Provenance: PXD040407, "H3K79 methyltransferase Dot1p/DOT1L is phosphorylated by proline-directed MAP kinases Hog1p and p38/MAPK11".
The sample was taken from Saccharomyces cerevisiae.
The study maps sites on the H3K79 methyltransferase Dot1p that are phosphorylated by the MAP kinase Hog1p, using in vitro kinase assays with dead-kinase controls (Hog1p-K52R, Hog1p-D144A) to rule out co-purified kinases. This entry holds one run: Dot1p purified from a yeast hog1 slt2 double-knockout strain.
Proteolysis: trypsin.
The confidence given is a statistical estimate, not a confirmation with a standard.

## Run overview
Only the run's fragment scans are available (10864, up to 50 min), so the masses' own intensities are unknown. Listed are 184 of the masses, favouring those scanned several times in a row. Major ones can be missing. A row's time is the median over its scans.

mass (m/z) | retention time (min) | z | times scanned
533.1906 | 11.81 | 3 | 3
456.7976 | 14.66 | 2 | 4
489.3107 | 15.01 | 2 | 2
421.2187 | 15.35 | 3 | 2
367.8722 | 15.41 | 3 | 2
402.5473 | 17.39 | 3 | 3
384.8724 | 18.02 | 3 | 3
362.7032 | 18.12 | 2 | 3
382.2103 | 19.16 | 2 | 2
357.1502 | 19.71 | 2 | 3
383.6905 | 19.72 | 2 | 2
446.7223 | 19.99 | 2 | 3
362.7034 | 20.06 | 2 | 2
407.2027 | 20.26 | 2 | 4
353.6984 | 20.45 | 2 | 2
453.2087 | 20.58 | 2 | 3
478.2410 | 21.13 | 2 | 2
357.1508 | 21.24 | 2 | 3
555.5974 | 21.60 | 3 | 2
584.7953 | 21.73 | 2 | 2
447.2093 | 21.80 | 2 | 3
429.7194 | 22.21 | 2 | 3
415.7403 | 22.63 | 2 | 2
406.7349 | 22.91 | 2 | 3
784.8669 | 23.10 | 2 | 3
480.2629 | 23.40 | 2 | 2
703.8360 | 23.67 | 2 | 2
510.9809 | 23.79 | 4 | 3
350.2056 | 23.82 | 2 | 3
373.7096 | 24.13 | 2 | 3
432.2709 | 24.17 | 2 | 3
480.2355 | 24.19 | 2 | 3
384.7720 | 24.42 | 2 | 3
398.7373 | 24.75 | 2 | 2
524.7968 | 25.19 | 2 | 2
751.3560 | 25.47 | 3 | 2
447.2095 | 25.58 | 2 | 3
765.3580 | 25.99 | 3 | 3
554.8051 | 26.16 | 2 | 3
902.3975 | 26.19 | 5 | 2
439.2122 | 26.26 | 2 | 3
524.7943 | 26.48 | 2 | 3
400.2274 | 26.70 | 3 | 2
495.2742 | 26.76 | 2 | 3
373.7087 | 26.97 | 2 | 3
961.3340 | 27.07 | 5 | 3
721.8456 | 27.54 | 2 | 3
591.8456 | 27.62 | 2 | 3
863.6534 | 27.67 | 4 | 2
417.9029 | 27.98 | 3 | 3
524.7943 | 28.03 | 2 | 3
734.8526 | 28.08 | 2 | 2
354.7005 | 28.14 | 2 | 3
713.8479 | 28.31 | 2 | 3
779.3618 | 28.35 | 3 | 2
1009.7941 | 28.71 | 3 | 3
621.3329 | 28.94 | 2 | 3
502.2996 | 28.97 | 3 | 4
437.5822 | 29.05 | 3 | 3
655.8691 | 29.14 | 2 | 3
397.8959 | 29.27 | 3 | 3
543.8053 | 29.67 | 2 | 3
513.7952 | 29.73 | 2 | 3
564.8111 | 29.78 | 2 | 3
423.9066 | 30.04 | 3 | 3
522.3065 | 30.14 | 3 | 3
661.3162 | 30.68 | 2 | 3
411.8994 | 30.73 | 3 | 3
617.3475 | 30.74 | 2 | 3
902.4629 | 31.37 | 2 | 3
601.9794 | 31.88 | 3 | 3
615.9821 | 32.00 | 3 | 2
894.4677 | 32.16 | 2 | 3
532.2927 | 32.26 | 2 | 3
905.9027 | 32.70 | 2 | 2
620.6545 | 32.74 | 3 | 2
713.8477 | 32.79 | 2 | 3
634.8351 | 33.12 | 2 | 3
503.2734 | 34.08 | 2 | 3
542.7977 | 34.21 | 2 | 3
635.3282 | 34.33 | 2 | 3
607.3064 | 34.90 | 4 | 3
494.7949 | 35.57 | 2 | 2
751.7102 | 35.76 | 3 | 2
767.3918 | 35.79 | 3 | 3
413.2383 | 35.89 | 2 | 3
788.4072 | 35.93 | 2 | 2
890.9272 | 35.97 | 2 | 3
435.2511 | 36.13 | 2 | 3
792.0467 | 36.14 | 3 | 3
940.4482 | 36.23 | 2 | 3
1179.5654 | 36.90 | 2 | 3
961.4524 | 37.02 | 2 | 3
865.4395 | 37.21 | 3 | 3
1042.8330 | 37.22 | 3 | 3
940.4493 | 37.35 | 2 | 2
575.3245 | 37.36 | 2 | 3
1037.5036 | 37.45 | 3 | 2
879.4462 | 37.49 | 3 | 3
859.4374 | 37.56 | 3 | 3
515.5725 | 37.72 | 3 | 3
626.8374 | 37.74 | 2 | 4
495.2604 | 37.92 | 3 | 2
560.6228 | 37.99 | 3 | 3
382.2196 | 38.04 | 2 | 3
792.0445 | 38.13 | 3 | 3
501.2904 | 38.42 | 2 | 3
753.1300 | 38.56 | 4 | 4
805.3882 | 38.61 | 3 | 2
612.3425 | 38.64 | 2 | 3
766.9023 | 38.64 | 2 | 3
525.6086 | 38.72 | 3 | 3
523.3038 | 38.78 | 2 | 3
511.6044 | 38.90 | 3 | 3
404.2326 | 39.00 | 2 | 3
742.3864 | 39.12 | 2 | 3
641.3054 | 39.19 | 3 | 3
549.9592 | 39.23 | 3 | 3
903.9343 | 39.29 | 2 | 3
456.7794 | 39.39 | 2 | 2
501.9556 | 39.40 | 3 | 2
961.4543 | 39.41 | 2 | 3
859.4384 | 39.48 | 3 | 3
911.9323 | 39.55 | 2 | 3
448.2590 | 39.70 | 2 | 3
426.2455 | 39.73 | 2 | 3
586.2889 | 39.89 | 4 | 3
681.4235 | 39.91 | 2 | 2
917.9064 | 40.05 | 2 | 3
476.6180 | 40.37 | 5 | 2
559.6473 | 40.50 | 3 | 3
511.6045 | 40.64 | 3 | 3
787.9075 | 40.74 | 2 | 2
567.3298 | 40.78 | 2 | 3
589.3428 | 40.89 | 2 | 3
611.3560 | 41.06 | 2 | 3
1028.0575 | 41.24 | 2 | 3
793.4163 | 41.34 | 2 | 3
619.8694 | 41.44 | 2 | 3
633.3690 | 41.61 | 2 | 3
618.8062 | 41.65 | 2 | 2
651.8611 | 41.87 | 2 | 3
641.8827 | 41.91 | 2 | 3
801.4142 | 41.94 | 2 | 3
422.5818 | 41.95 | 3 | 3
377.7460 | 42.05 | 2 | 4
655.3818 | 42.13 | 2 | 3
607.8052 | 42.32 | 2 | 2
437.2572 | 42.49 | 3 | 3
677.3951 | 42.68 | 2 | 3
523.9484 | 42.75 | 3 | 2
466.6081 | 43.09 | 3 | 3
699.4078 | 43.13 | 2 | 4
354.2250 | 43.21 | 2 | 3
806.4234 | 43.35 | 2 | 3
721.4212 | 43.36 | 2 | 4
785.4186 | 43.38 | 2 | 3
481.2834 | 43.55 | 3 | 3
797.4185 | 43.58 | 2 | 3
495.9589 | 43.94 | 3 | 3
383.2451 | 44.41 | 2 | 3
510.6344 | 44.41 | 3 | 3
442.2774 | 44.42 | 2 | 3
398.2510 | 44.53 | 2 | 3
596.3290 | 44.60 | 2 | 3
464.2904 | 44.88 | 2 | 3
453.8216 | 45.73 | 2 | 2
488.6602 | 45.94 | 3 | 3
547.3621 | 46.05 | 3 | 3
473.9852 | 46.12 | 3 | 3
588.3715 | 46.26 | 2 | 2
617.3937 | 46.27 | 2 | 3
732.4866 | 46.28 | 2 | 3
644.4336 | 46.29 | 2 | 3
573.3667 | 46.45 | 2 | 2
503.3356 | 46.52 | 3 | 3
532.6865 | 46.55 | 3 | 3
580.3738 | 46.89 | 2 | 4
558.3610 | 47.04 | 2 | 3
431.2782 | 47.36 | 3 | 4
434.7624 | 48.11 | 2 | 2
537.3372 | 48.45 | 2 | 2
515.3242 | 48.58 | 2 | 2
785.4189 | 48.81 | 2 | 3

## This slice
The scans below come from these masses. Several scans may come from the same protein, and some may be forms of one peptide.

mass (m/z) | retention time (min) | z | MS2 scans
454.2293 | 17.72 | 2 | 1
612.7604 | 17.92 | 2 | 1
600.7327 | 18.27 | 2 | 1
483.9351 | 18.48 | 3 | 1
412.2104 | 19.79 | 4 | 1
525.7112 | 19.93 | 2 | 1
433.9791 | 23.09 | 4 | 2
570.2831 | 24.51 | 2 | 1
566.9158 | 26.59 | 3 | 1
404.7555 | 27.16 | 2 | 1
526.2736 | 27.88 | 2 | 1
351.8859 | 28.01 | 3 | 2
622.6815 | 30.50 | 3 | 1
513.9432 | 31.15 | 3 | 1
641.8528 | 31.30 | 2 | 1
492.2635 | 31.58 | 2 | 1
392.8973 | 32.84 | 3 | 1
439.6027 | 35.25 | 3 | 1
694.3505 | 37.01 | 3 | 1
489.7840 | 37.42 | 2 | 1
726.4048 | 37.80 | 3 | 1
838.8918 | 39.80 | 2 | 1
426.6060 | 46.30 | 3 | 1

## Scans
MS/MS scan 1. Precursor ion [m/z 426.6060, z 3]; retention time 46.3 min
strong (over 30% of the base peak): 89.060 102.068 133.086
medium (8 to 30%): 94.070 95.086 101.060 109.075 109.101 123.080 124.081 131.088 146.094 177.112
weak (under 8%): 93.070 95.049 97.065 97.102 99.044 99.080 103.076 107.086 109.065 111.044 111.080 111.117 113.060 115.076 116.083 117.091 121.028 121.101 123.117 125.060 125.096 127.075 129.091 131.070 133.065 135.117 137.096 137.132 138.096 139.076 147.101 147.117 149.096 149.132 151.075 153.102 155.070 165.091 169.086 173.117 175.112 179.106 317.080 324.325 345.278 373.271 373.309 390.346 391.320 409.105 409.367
Fragment ions: no ion series assigned
Call: unknown

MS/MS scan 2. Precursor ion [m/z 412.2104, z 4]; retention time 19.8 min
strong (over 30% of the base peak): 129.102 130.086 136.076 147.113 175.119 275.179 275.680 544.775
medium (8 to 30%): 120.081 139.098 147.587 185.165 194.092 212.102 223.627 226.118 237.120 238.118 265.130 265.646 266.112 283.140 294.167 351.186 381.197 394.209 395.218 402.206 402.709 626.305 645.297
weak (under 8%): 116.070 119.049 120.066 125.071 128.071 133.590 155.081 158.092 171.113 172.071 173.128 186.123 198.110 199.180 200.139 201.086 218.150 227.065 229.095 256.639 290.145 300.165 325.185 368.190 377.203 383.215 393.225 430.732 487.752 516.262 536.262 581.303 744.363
Fragment ions: 175.119: y1 +R, 290.145: y2 +D, 223.627: y3^2 +R, 381.197: y6^2 +VTD, 430.732: y7^2 +V, 487.752: y8^2 +N, 516.262: y9^2 +G, 544.775: y10^2 +G, 626.305: y11^2 +Y, 294.167: b2 +RH, 147.587: b2^2, 395.218: b3 +T, 198.110: b3^2, 158.092: y1-NH3, 645.297: y5-NH3, 744.363: y6-NH3, 536.262: y10-NH3^2, 377.203: b3-H2O, 229.095: internal GGN, 136.076: Imm-Y
Call: RHTYGGNVVTDRDR (almost certain)

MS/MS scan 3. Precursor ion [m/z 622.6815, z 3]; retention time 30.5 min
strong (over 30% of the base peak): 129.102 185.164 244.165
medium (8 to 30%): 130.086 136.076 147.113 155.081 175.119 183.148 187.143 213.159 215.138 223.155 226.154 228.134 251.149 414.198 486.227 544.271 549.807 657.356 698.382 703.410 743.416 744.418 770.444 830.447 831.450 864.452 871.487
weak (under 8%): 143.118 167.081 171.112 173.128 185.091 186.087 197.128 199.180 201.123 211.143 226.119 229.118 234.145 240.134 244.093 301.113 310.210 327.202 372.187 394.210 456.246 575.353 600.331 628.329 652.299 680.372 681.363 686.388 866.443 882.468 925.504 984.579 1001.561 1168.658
Fragment ions: 147.113: y1 +K, 244.165: y2 +P, 544.271: y5 +NAD, 657.356: y6 +I, 770.444: y7 +L, 871.487: y8 +T, 984.579: y9 +I, 1168.658: y11 +PS, 213.159: b2 +VL, 327.202: b3 +N, 456.246: b4 +E, 698.382: b6 +KN, 882.468: b8 +PS, 129.102: y1-H2O, 130.086: y1-NH3, 226.154: y2-H2O, 680.372: b6-H2O, 681.363: b6-NH3, 864.452: b8-H2O, 185.164: a2, 167.081: internal PS-H2O, 173.128: internal SI-CO, 185.091: internal PS, 186.087: internal NA, 187.143: internal IT-CO, 197.128: internal IT-H2O, 201.123: internal SI, 215.138: internal IT, 228.134: internal LN, 244.093: internal NE, 301.113: internal NAD, 372.187: internal NEK, 414.198: internal INAD, 486.227: internal NEKN
Call: VLNEKNPSITLINADPK (almost certain)

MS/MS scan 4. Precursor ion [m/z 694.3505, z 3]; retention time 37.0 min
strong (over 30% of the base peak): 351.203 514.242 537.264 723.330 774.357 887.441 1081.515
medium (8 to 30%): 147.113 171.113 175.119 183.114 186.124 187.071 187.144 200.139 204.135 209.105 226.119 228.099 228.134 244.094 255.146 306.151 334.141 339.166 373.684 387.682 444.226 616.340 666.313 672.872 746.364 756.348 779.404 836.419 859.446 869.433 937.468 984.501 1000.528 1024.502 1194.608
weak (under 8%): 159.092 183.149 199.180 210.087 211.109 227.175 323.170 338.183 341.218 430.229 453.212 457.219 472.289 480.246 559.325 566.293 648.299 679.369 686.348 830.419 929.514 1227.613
Fragment ions: 147.113: y1 +K, 204.135: y2 +G, 351.203: y3 +F, 480.246: y4 +E, 537.264: y5 +G, 666.313: y6 +E, 723.330: y7 +G, 836.419: y8 +L, 937.468: y9 +T, 1024.502: y10 +S, 1081.515: y11 +G, 1194.608: y12 +I, 209.105: b2 +HA, 457.219: b4 +TF, 514.242: b5 +G, 306.151: b6^2 +P, 774.357: b7 +Y, 387.682: b7^2, 887.441: b8 +I, 444.226: b8^2, 1000.528: b9 +I, 186.124: y2-H2O, 648.299: y6-H2O, 756.348: b7-H2O, 869.433: b8-H2O, 1227.613: b12-H2O, 746.364: a7, 859.446: a8, 171.113: internal IG, 187.071: internal GE, 199.180: internal II-CO, 227.175: internal II, 244.094: internal GEG, 334.141: internal GEF
Call: HATFGPYIIGSTLGEGEFGK (almost certain)

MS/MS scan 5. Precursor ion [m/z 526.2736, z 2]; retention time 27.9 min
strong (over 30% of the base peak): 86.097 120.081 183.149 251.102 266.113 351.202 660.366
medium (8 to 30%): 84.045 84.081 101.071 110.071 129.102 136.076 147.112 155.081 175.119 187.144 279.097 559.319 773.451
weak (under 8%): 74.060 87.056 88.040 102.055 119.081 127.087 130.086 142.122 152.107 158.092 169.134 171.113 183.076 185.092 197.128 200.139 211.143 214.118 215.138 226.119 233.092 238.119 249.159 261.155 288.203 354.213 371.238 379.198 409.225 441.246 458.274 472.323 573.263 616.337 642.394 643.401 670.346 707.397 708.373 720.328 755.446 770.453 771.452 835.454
Fragment ions: 175.119: y1 +R, 371.238: y3 +PV, 458.274: y4 +S, 559.319: y5 +T, 660.366: y6 +T, 773.451: y7 +L, 279.097: b2 +DY, 158.092: y1-NH3, 354.213: y3-NH3, 441.246: y4-NH3, 755.446: y7-H2O, 88.040: a1, 251.102: a2, 74.060: Imm-T, 86.097: Imm-L/I, 136.076: Imm-Y
Call: DYLTTSPVR (almost certain)

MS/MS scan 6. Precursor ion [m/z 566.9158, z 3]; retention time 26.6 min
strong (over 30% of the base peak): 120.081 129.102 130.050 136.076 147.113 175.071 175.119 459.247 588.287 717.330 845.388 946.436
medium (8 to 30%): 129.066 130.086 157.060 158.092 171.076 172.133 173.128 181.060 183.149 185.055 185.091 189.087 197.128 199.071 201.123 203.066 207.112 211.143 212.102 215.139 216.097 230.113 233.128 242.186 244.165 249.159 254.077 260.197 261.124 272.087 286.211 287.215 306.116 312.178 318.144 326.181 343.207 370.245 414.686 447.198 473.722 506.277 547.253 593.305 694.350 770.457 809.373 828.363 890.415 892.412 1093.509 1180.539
Fragment ions: 175.119: y1 +R, 312.178: y2 +H, 459.247: y3 +F, 588.287: y4 +E, 717.330: y5 +E, 845.388: y6 +Q, 946.436: y7 +T, 473.722: y7^2, 1093.509: y8 +F, 547.253: y8^2, 1180.539: y9 +S, 203.066: b2 +DS, 158.092: y1-NH3, 828.363: y6-NH3, 414.686: y6-NH3^2, 185.055: b2-H2O, 272.087: b3-H2O, 175.071: a2, 171.076: internal TS-H2O, 189.087: internal TS, 212.102: internal QT-H2O, 216.097: internal SQ, 230.113: internal QT, 120.081: Imm-F
Call: DSSQTSFTQEEFHR (almost certain)

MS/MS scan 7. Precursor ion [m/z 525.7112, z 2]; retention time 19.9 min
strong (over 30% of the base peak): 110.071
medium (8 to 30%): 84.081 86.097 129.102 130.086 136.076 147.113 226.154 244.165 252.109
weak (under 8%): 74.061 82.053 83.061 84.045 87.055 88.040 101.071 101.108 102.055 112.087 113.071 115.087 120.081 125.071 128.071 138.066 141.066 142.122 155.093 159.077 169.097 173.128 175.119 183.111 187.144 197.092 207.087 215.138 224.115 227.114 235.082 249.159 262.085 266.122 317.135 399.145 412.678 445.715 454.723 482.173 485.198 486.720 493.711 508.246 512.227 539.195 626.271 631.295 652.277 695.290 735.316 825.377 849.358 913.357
Fragment ions: no ion series assigned
Call: unassigned

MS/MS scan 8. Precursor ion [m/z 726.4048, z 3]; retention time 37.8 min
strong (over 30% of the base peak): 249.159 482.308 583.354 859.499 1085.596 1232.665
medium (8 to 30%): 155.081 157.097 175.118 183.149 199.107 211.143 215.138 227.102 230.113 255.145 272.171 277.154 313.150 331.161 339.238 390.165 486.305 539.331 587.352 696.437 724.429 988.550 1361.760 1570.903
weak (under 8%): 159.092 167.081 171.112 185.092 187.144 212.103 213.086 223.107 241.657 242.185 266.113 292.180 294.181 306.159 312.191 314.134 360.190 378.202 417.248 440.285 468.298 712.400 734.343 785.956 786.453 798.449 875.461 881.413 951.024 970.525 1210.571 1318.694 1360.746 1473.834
Fragment ions: 175.118: y1 +R, 272.171: y2 +P, 482.308: y4 +PI, 241.657: y4^2, 583.354: y5 +T, 292.180: y5^2, 696.437: y6 +I, 859.499: y7 +Y, 988.550: y8 +E, 1085.596: y9 +P, 1232.665: y10 +F, 1360.746: y11 +K, 1473.834: y12 +L, 1570.903: y13 +P, 785.956: y13^2, 951.024: y16^2 +TQT, 277.154: b2 +YI, 378.202: b3 +T, 1318.694: b11, 255.145: y2-NH3, 970.525: y8-H2O, 360.190: b3-H2O, 249.159: a2, 171.112: internal TP-CO, 183.149: internal PL-CO, 187.144: internal IT-CO, 199.107: internal TP, 211.143: internal PL, 212.103: internal TQ-H2O, 215.138: internal IT, 227.102: internal PE, 230.113: internal TQ, 242.185: internal LK, 294.181: internal TPL-H2O, 312.191: internal TPL, 313.150: internal TQT-H2O, 331.161: internal TQT, 339.238: internal PLK, 390.165: internal PEY, 440.285: internal TPLK, 486.305: internal PLKF, 712.400: internal PLKFPE, 1361.760: y11+i
Call: YITQTPLKFPEYITPIPR (almost certain)

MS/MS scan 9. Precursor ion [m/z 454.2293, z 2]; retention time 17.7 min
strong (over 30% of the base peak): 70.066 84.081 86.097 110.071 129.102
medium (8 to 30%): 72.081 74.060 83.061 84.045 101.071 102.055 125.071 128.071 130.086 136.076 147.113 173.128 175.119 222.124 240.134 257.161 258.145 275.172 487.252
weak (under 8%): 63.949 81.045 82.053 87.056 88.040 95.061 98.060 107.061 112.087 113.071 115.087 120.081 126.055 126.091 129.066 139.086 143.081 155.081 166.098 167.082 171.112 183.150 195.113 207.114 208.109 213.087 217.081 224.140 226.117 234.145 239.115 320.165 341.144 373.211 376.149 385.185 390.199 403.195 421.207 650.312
Fragment ions: 147.113: y1 +K, 275.172: y2 +Q, 390.199: y3 +D, 487.252: y4 +P, 650.312: y5 +Y, 258.145: b2 +EK, 421.207: b3 +Y, 129.102: y1-H2O, 130.086: y1-NH3, 257.161: y2-H2O, 240.134: b2-H2O, 403.195: b3-H2O, 102.055: a1, 341.144: internal PDQ, 376.149: internal YPD, 70.066: Imm-P, 84.045: Imm-E-H2O, 84.081: Imm-K-NH3, 88.040: Imm-D, 101.071: Imm-Q, 136.076: Imm-Y
Call: EKYPDQK (almost certain)

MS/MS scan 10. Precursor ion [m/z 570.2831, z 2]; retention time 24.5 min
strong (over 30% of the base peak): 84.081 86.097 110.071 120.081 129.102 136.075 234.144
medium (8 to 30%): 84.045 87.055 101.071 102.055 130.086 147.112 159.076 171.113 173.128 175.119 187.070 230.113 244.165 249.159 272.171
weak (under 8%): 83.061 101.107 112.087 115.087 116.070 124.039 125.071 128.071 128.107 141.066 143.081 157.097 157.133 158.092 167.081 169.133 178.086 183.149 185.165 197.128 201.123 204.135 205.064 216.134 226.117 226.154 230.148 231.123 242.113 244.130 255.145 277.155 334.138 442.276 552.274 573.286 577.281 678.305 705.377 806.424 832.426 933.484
Fragment ions: 147.112: y1 +K, 234.144: y2 +S, 577.281: y5 +DID, 705.377: y6 +K, 806.424: y7 +T, 187.070: b2 +DA, 334.138: b3 +F, 678.305: b6 +TKD, 129.102: y1-H2O, 130.086: y1-NH3, 216.134: y2-H2O, 159.076: a2, 84.081: Imm-K-NH3, 86.097: Imm-L/I, 101.107: Imm-K, 120.081: Imm-F
Call: DAFTKDIDSK (almost certain)

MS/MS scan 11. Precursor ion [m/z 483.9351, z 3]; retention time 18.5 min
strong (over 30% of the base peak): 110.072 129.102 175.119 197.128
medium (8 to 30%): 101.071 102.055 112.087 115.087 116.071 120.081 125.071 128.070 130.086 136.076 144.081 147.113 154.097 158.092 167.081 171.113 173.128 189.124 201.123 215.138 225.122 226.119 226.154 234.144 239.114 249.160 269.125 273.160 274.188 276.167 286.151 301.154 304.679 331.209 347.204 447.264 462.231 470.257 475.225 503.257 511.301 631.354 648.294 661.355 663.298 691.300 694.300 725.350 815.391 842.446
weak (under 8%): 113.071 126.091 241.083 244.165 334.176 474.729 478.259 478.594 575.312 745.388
Fragment ions: 175.119: y1 +R, 331.209: y3 +VG, 503.257: y5 +GD, 631.354: y6 +K, 745.388: y7 +N, 842.446: y8 +P, 470.257: y9^2 +P, 286.151: b2 +ER, 511.301: b4 +PK, 304.679: b5^2 +P, 158.092: y1-NH3, 269.125: b2-NH3, 102.055: a1, 478.259: precursor-NH3^3, 112.087: Imm-R-NH3, 478.594: precursor-NH3^3+i
Call: ERPKPPNKGDVGR (almost certain)

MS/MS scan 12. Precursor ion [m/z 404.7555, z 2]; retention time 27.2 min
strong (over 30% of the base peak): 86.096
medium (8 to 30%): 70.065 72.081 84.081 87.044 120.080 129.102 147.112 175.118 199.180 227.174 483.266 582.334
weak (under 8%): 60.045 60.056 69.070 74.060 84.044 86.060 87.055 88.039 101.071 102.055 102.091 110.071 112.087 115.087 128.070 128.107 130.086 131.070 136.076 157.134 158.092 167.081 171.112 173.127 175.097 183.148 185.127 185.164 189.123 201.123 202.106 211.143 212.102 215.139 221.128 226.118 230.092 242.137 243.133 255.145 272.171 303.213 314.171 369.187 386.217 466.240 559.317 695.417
Fragment ions: 175.118: y1 +R, 272.171: y2 +P, 386.217: y3 +N, 483.266: y4 +P, 242.137: y4^2, 582.334: y5 +V, 695.417: y6 +L, 227.174: b2 +IL, 158.092: y1-NH3, 255.145: y2-NH3, 369.187: y3-NH3, 466.240: y4-NH3, 199.180: a2, 212.102: internal PN, 70.065: Imm-P, 72.081: Imm-V, 86.096: Imm-L/I, 87.055: Imm-N, 112.087: Imm-R-NH3
Call: ILVPNPR (almost certain)

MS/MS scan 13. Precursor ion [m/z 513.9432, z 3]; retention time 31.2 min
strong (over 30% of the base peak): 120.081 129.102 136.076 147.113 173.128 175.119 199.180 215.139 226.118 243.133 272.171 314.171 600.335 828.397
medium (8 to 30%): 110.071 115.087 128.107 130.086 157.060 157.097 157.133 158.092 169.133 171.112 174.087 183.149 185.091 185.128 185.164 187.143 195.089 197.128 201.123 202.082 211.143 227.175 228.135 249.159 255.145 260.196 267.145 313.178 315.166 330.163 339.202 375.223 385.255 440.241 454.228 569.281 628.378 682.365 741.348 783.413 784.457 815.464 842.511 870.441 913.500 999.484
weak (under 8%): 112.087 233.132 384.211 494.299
Fragment ions: 175.119: y1 +R, 440.241: y3 +QH, 569.281: y4 +E, 682.365: y5 +L, 783.413: y6 +T, 870.441: y7 +S, 999.484: y8 +E, 202.082: b2 +NS, 315.166: b3 +L, 158.092: y1-NH3, 174.087: a2, 110.071: Imm-H, 112.087: Imm-R-NH3
Call: NSLIIESTLEQHR (highly likely)
Likely also present: IEAIPQIDK, charge 2, m/z 513.80; its peaks: 147.113: y1, 243.133: b2, 314.171: b3, 375.223: y3, 600.335: y5, 784.457: y7, 913.500: y8

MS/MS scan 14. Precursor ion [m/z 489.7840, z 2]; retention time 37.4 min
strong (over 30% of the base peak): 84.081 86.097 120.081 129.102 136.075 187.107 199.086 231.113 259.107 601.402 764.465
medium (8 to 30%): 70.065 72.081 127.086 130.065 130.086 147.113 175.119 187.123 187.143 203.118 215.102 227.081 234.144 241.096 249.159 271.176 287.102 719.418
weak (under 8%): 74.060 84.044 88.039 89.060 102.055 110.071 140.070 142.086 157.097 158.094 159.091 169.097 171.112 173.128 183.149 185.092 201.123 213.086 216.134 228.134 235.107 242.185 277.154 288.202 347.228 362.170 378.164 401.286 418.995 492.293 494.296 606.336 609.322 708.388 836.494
Fragment ions: 175.119: y1 +R, 288.202: y2 +L, 401.286: y3 +L, 601.402: y5 +LS, 764.465: y6 +Y, 215.102: b2 +DV, 378.164: b3 +Y, 158.094: y1-NH3, 271.176: y2-NH3, 88.039: a1, 187.107: a2, 173.128: internal LS-CO, 201.123: internal LS, 249.159: internal YL-CO, 277.154: internal YL, 72.081: Imm-V, 86.097: Imm-L/I, 136.075: Imm-Y
Call: DVYLSLLR (highly likely)

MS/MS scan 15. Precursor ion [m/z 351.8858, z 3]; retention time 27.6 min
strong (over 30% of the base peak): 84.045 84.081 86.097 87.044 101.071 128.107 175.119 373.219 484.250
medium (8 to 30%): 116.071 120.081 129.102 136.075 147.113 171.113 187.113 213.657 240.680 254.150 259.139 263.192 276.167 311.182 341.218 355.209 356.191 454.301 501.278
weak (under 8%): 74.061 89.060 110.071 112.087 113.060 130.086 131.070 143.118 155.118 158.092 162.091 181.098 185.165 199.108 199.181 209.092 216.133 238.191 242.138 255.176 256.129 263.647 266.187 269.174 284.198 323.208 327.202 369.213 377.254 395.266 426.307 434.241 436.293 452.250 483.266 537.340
Fragment ions: 175.119: y1 +R, 341.218: b3 +INI, 454.301: b4 +L, 158.092: y1-NH3, 311.182: y3-H2O, 323.208: b3-H2O, 436.293: b4-H2O, 426.307: a4, 74.061: Imm-T, 86.097: Imm-L/I, 112.087: Imm-R-NH3
Call: INILIGTPGR (more likely than not)

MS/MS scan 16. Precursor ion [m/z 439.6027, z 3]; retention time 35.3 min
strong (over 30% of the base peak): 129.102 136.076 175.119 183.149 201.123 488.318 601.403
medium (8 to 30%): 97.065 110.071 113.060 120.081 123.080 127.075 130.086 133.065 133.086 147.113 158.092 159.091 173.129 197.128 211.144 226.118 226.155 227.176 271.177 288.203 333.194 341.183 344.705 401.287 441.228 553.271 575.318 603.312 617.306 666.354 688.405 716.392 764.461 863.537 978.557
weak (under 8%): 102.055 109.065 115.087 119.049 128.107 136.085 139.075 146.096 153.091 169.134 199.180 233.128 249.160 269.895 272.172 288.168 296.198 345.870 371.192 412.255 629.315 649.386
Against scan 14, this peptide measures about 338.23 Da heavier. The peaks in common include that scan's y1, y2, y3, y5 and y6. Moved by the same mass: scan 14's b3 to 716.392 (b6 here).
Fragment ions: 175.119: y1 +R, 288.203: y2 +L, 401.287: y3 +L, 488.318: y4 +S, 601.403: y5 +L, 764.461: y6 +Y, 863.537: y7 +V, 978.557: y8 +D, 211.144: b2 +IP, 716.392: b6, 158.092: y1-NH3, 271.177: y2-NH3, 183.149: a2, 688.405: a6, 173.129: internal LS-CO, 199.180: internal LL-CO, 201.123: internal LS, 226.155: internal PK, 227.176: internal LL, 341.183: internal PKD, 603.312: internal PKDVY, 136.076: Imm-Y
Call: IPKDVYLSLLR (almost certain)

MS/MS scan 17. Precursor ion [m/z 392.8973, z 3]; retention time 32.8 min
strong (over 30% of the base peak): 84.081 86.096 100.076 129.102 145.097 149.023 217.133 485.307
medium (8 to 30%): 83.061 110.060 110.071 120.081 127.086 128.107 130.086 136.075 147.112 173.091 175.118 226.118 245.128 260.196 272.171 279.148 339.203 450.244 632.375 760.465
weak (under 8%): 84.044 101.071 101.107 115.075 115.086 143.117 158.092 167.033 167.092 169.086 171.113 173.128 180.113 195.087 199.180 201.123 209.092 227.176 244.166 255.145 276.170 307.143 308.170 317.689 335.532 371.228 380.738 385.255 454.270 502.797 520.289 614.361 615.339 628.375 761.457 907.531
Fragment ions: 147.112: y1 +K, 260.196: y2 +L, 485.307: y4 +PQ, 632.375: y5 +F, 760.465: y6 +K, 380.738: y6^2, 907.531: y7 +F, 454.270: y7^2, 502.797: y8^2 +P, 335.532: y8^3, 173.091: b2 +AT, 129.102: y1-H2O, 130.086: y1-NH3, 371.228: y3-NH3, 450.244: b8-H2O^2, 145.097: a2, 339.203: internal PQL, 520.289: internal PFKF, 84.044: Imm-Q-NH3, 84.081: Imm-K-NH3, 86.096: Imm-L/I, 101.071: Imm-Q, 101.107: Imm-K, 120.081: Imm-F
Call: ATPFKFPQLK (almost certain)

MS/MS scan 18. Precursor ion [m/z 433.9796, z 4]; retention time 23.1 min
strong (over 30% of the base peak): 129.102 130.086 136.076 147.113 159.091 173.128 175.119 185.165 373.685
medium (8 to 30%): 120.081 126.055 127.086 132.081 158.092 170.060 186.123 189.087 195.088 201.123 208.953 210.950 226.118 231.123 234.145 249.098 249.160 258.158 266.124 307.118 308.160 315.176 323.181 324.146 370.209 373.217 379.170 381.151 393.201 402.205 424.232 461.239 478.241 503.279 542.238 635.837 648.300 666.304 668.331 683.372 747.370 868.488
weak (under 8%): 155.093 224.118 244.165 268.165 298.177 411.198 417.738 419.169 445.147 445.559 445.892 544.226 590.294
Fragment ions: 147.113: y1 +K, 747.370: y6, 445.559: y11^3, 129.102: y1-H2O, 130.086: y1-NH3, 683.372: y6-CH4SO, 868.488: y8-CH4SO, 590.294: y10-H2O^2, 185.165: a2, 159.091: Imm-W, 445.892: y11^3+i
Call: LVWHQHGKPQDM[Oxidation]LK (about even)

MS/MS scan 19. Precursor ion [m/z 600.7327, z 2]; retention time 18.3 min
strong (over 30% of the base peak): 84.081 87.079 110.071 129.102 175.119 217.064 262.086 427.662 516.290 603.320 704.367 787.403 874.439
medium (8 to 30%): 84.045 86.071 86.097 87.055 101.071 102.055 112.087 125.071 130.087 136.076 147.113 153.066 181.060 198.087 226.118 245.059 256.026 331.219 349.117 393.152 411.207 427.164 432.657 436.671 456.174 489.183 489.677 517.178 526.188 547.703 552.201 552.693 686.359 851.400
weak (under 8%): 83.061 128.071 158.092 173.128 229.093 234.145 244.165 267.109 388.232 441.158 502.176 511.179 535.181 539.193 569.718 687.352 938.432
Fragment ions: no ion series assigned
Call: no reliable match
Part of the spectrum fits: M[Oxidation]NSM[Oxidation]TSGANVR, charge 2, m/z 600.26; its peaks: 175.119: y1, 262.086: b2, 349.117: b3, 388.232: y3, 516.290: y5, 603.320: y6, 704.367: y7, 851.400: y8, 938.432: y9

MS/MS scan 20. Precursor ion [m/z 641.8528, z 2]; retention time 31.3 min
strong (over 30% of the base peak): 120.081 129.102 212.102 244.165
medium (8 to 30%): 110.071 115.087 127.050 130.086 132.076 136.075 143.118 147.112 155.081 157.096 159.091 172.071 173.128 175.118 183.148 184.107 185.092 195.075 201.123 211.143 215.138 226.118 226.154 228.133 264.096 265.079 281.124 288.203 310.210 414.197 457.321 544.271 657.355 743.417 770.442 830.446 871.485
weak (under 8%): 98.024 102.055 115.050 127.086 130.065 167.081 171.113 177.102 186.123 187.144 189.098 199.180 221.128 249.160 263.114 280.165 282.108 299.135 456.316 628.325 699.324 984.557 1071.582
Against scan 3, this peptide measures about 583.33 Da lighter. The peaks in common include scan 3's y1, y2, y5, y6, y7 and y8. Moved by the same mass: that scan's b8 to 299.135 (b3 here).
Fragment ions: 147.112: y1 +K, 244.165: y2 +P, 544.271: y5 +NAD, 657.355: y6 +I, 770.442: y7 +L, 871.485: y8 +T, 212.102: b2 +NP, 299.135: b3 +S, 129.102: y1-H2O, 130.086: y1-NH3, 226.154: y2-H2O, 195.075: b2-NH3, 281.124: b3-H2O, 282.108: b3-NH3, 184.107: a2, 414.197: internal INAD
Call: NPSITLINADPK (almost certain)

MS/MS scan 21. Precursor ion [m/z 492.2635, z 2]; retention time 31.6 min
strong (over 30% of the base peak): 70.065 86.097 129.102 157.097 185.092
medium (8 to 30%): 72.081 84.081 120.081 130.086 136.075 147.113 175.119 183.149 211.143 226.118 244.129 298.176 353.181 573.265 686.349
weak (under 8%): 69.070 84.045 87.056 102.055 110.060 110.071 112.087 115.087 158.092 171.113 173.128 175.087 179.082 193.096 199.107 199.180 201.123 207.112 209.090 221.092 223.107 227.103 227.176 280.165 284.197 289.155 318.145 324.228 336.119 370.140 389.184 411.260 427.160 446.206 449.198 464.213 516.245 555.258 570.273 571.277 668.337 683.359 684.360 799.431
Fragment ions: no ion series assigned
Call: no reliable match

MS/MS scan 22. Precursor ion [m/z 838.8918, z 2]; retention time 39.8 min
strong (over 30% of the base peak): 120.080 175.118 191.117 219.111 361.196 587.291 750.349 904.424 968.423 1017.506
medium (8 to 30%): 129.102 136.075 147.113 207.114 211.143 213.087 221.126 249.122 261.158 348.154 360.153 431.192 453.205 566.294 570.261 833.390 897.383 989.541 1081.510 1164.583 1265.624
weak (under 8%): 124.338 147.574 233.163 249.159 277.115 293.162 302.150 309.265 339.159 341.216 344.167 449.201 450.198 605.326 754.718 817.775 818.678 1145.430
Fragment ions: 175.118: y1 +R, 361.196: y2 +W, 587.291: y4 +PE, 750.349: y5 +Y, 897.383: y6 +M[Oxidation], 968.423: y7 +A, 1081.510: y8 +L, 219.111: b2 +AF, 348.154: b3 +E, 449.201: b4 +T, 344.167: y2-NH3, 570.261: y4-NH3, 833.390: y6-CH4SO, 904.424: y7-CH4SO, 1017.506: y8-CH4SO, 1164.583: y9-CH4SO, 1265.624: y10-CH4SO, 431.192: b4-H2O, 191.117: a2, 221.126: internal TF-CO, 233.163: internal FL-CO, 249.122: internal TF, 261.158: internal FL, 277.115: internal FE, 120.080: Imm-F, 136.075: Imm-Y
Call: AFETFLAM[Oxidation]YPEWR (almost certain)

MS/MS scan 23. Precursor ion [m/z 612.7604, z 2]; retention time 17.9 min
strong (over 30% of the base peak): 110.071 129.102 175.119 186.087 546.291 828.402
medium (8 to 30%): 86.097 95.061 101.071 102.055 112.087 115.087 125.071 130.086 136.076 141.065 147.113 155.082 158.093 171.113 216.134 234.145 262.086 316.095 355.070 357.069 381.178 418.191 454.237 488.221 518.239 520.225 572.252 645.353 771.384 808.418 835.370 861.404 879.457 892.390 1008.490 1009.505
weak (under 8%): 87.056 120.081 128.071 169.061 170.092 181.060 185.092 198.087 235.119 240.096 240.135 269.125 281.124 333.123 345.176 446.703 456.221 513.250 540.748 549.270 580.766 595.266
Fragment ions: 147.113: y1 +K, 234.145: y2 +S, 381.178: y3 +M[Oxidation], 518.239: y4 +H, 835.370: y7 +PGY, 418.191: y7^2, 892.390: y8 +G, 446.703: y8^2, 520.225: y9^2 +M[Oxidation], 186.087: b2 +AN, 333.123: b3 +M[Oxidation], 129.102: y1-H2O, 130.086: y1-NH3, 216.134: y2-H2O, 454.237: y4-CH4SO, 828.402: y8-CH4SO, 488.221: y9-CH4SO^2, 169.061: b2-NH3, 269.125: b3-CH4SO, 316.095: b3-NH3, 158.093: a2, 87.056: Imm-N, 110.071: Imm-H, 136.076: Imm-Y
Call: ANM[Oxidation]GPGYHM[Oxidation]SK (almost certain)
Likely also present: SKEAYVPHHR, charge 2, m/z 612.32; its peaks: 175.119: y1, 345.176: b3, 546.291: y4, 645.353: y5, 808.418: y6, 879.457: y7

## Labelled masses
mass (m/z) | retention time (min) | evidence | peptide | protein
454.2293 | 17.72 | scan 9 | EKYPDQK | TPS2
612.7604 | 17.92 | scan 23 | ANM[Oxidation]GPGYHM[Oxidation]SK | GAL1
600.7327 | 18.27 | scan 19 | unlabelled | -
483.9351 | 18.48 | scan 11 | ERPKPPNKGDVGR | KIN4
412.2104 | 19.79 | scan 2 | RHTYGGNVVTDRDR | KIN4
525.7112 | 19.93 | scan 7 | unlabelled | -
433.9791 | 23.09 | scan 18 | LVWHQHGKPQDM[Oxidation]LK (uncertain) | TPS2, if the peptide is right
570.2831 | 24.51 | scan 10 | DAFTKDIDSK | TPS2
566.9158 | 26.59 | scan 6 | DSSQTSFTQEEFHR | KIN4
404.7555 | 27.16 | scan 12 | ILVPNPR | KIN4
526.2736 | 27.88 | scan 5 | DYLTTSPVR | GAL1
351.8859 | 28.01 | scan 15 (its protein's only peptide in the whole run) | INILIGTPGR (uncertain) | HCA4 (or a close relative), if the peptide is right (rests on one peptide)
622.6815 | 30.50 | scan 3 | VLNEKNPSITLINADPK | GAL1
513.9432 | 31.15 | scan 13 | NSLIIESTLEQHR | KIN4
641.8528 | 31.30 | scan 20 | NPSITLINADPK | GAL1
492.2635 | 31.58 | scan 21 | unlabelled | -
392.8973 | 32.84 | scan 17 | ATPFKFPQLK | GAL1 (or a close relative)
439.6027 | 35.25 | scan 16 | IPKDVYLSLLR | TPS2
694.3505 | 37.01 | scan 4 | HATFGPYIIGSTLGEGEFGK | KIN4
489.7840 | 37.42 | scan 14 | DVYLSLLR | TPS2
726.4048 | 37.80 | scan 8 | YITQTPLKFPEYITPIPR | KIN4
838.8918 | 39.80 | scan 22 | AFETFLAM[Oxidation]YPEWR | TPS2
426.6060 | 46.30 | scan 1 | unlabelled | -

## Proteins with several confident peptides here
- Scans 2, 4, 6, 8, 11, 12 and 13: 7 peptides of Serine/threonine-protein kinase KIN4 (KIN4, Q01919). These scans cover residues 7-20, 40-59, 270-287, 293-299, 334-346, 364-376 and 480-493 of its 800 residues.
- Scans 3, 5, 17, 20 and 23: 5 peptides of Galactokinase (GAL1, P04385). These scans cover residues 83-99, 185-195, 240-249 and 376-384 of its 528 residues. 1 of the peptides could also come from a close relative.
- Scans 9, 10, 14, 16 and 22: 5 peptides of Trehalose-phosphatase (TPS2, P31688). These scans cover residues 319-328, 360-372, 425-435 and 801-807 of its 896 residues. Scan 18 may belong here too.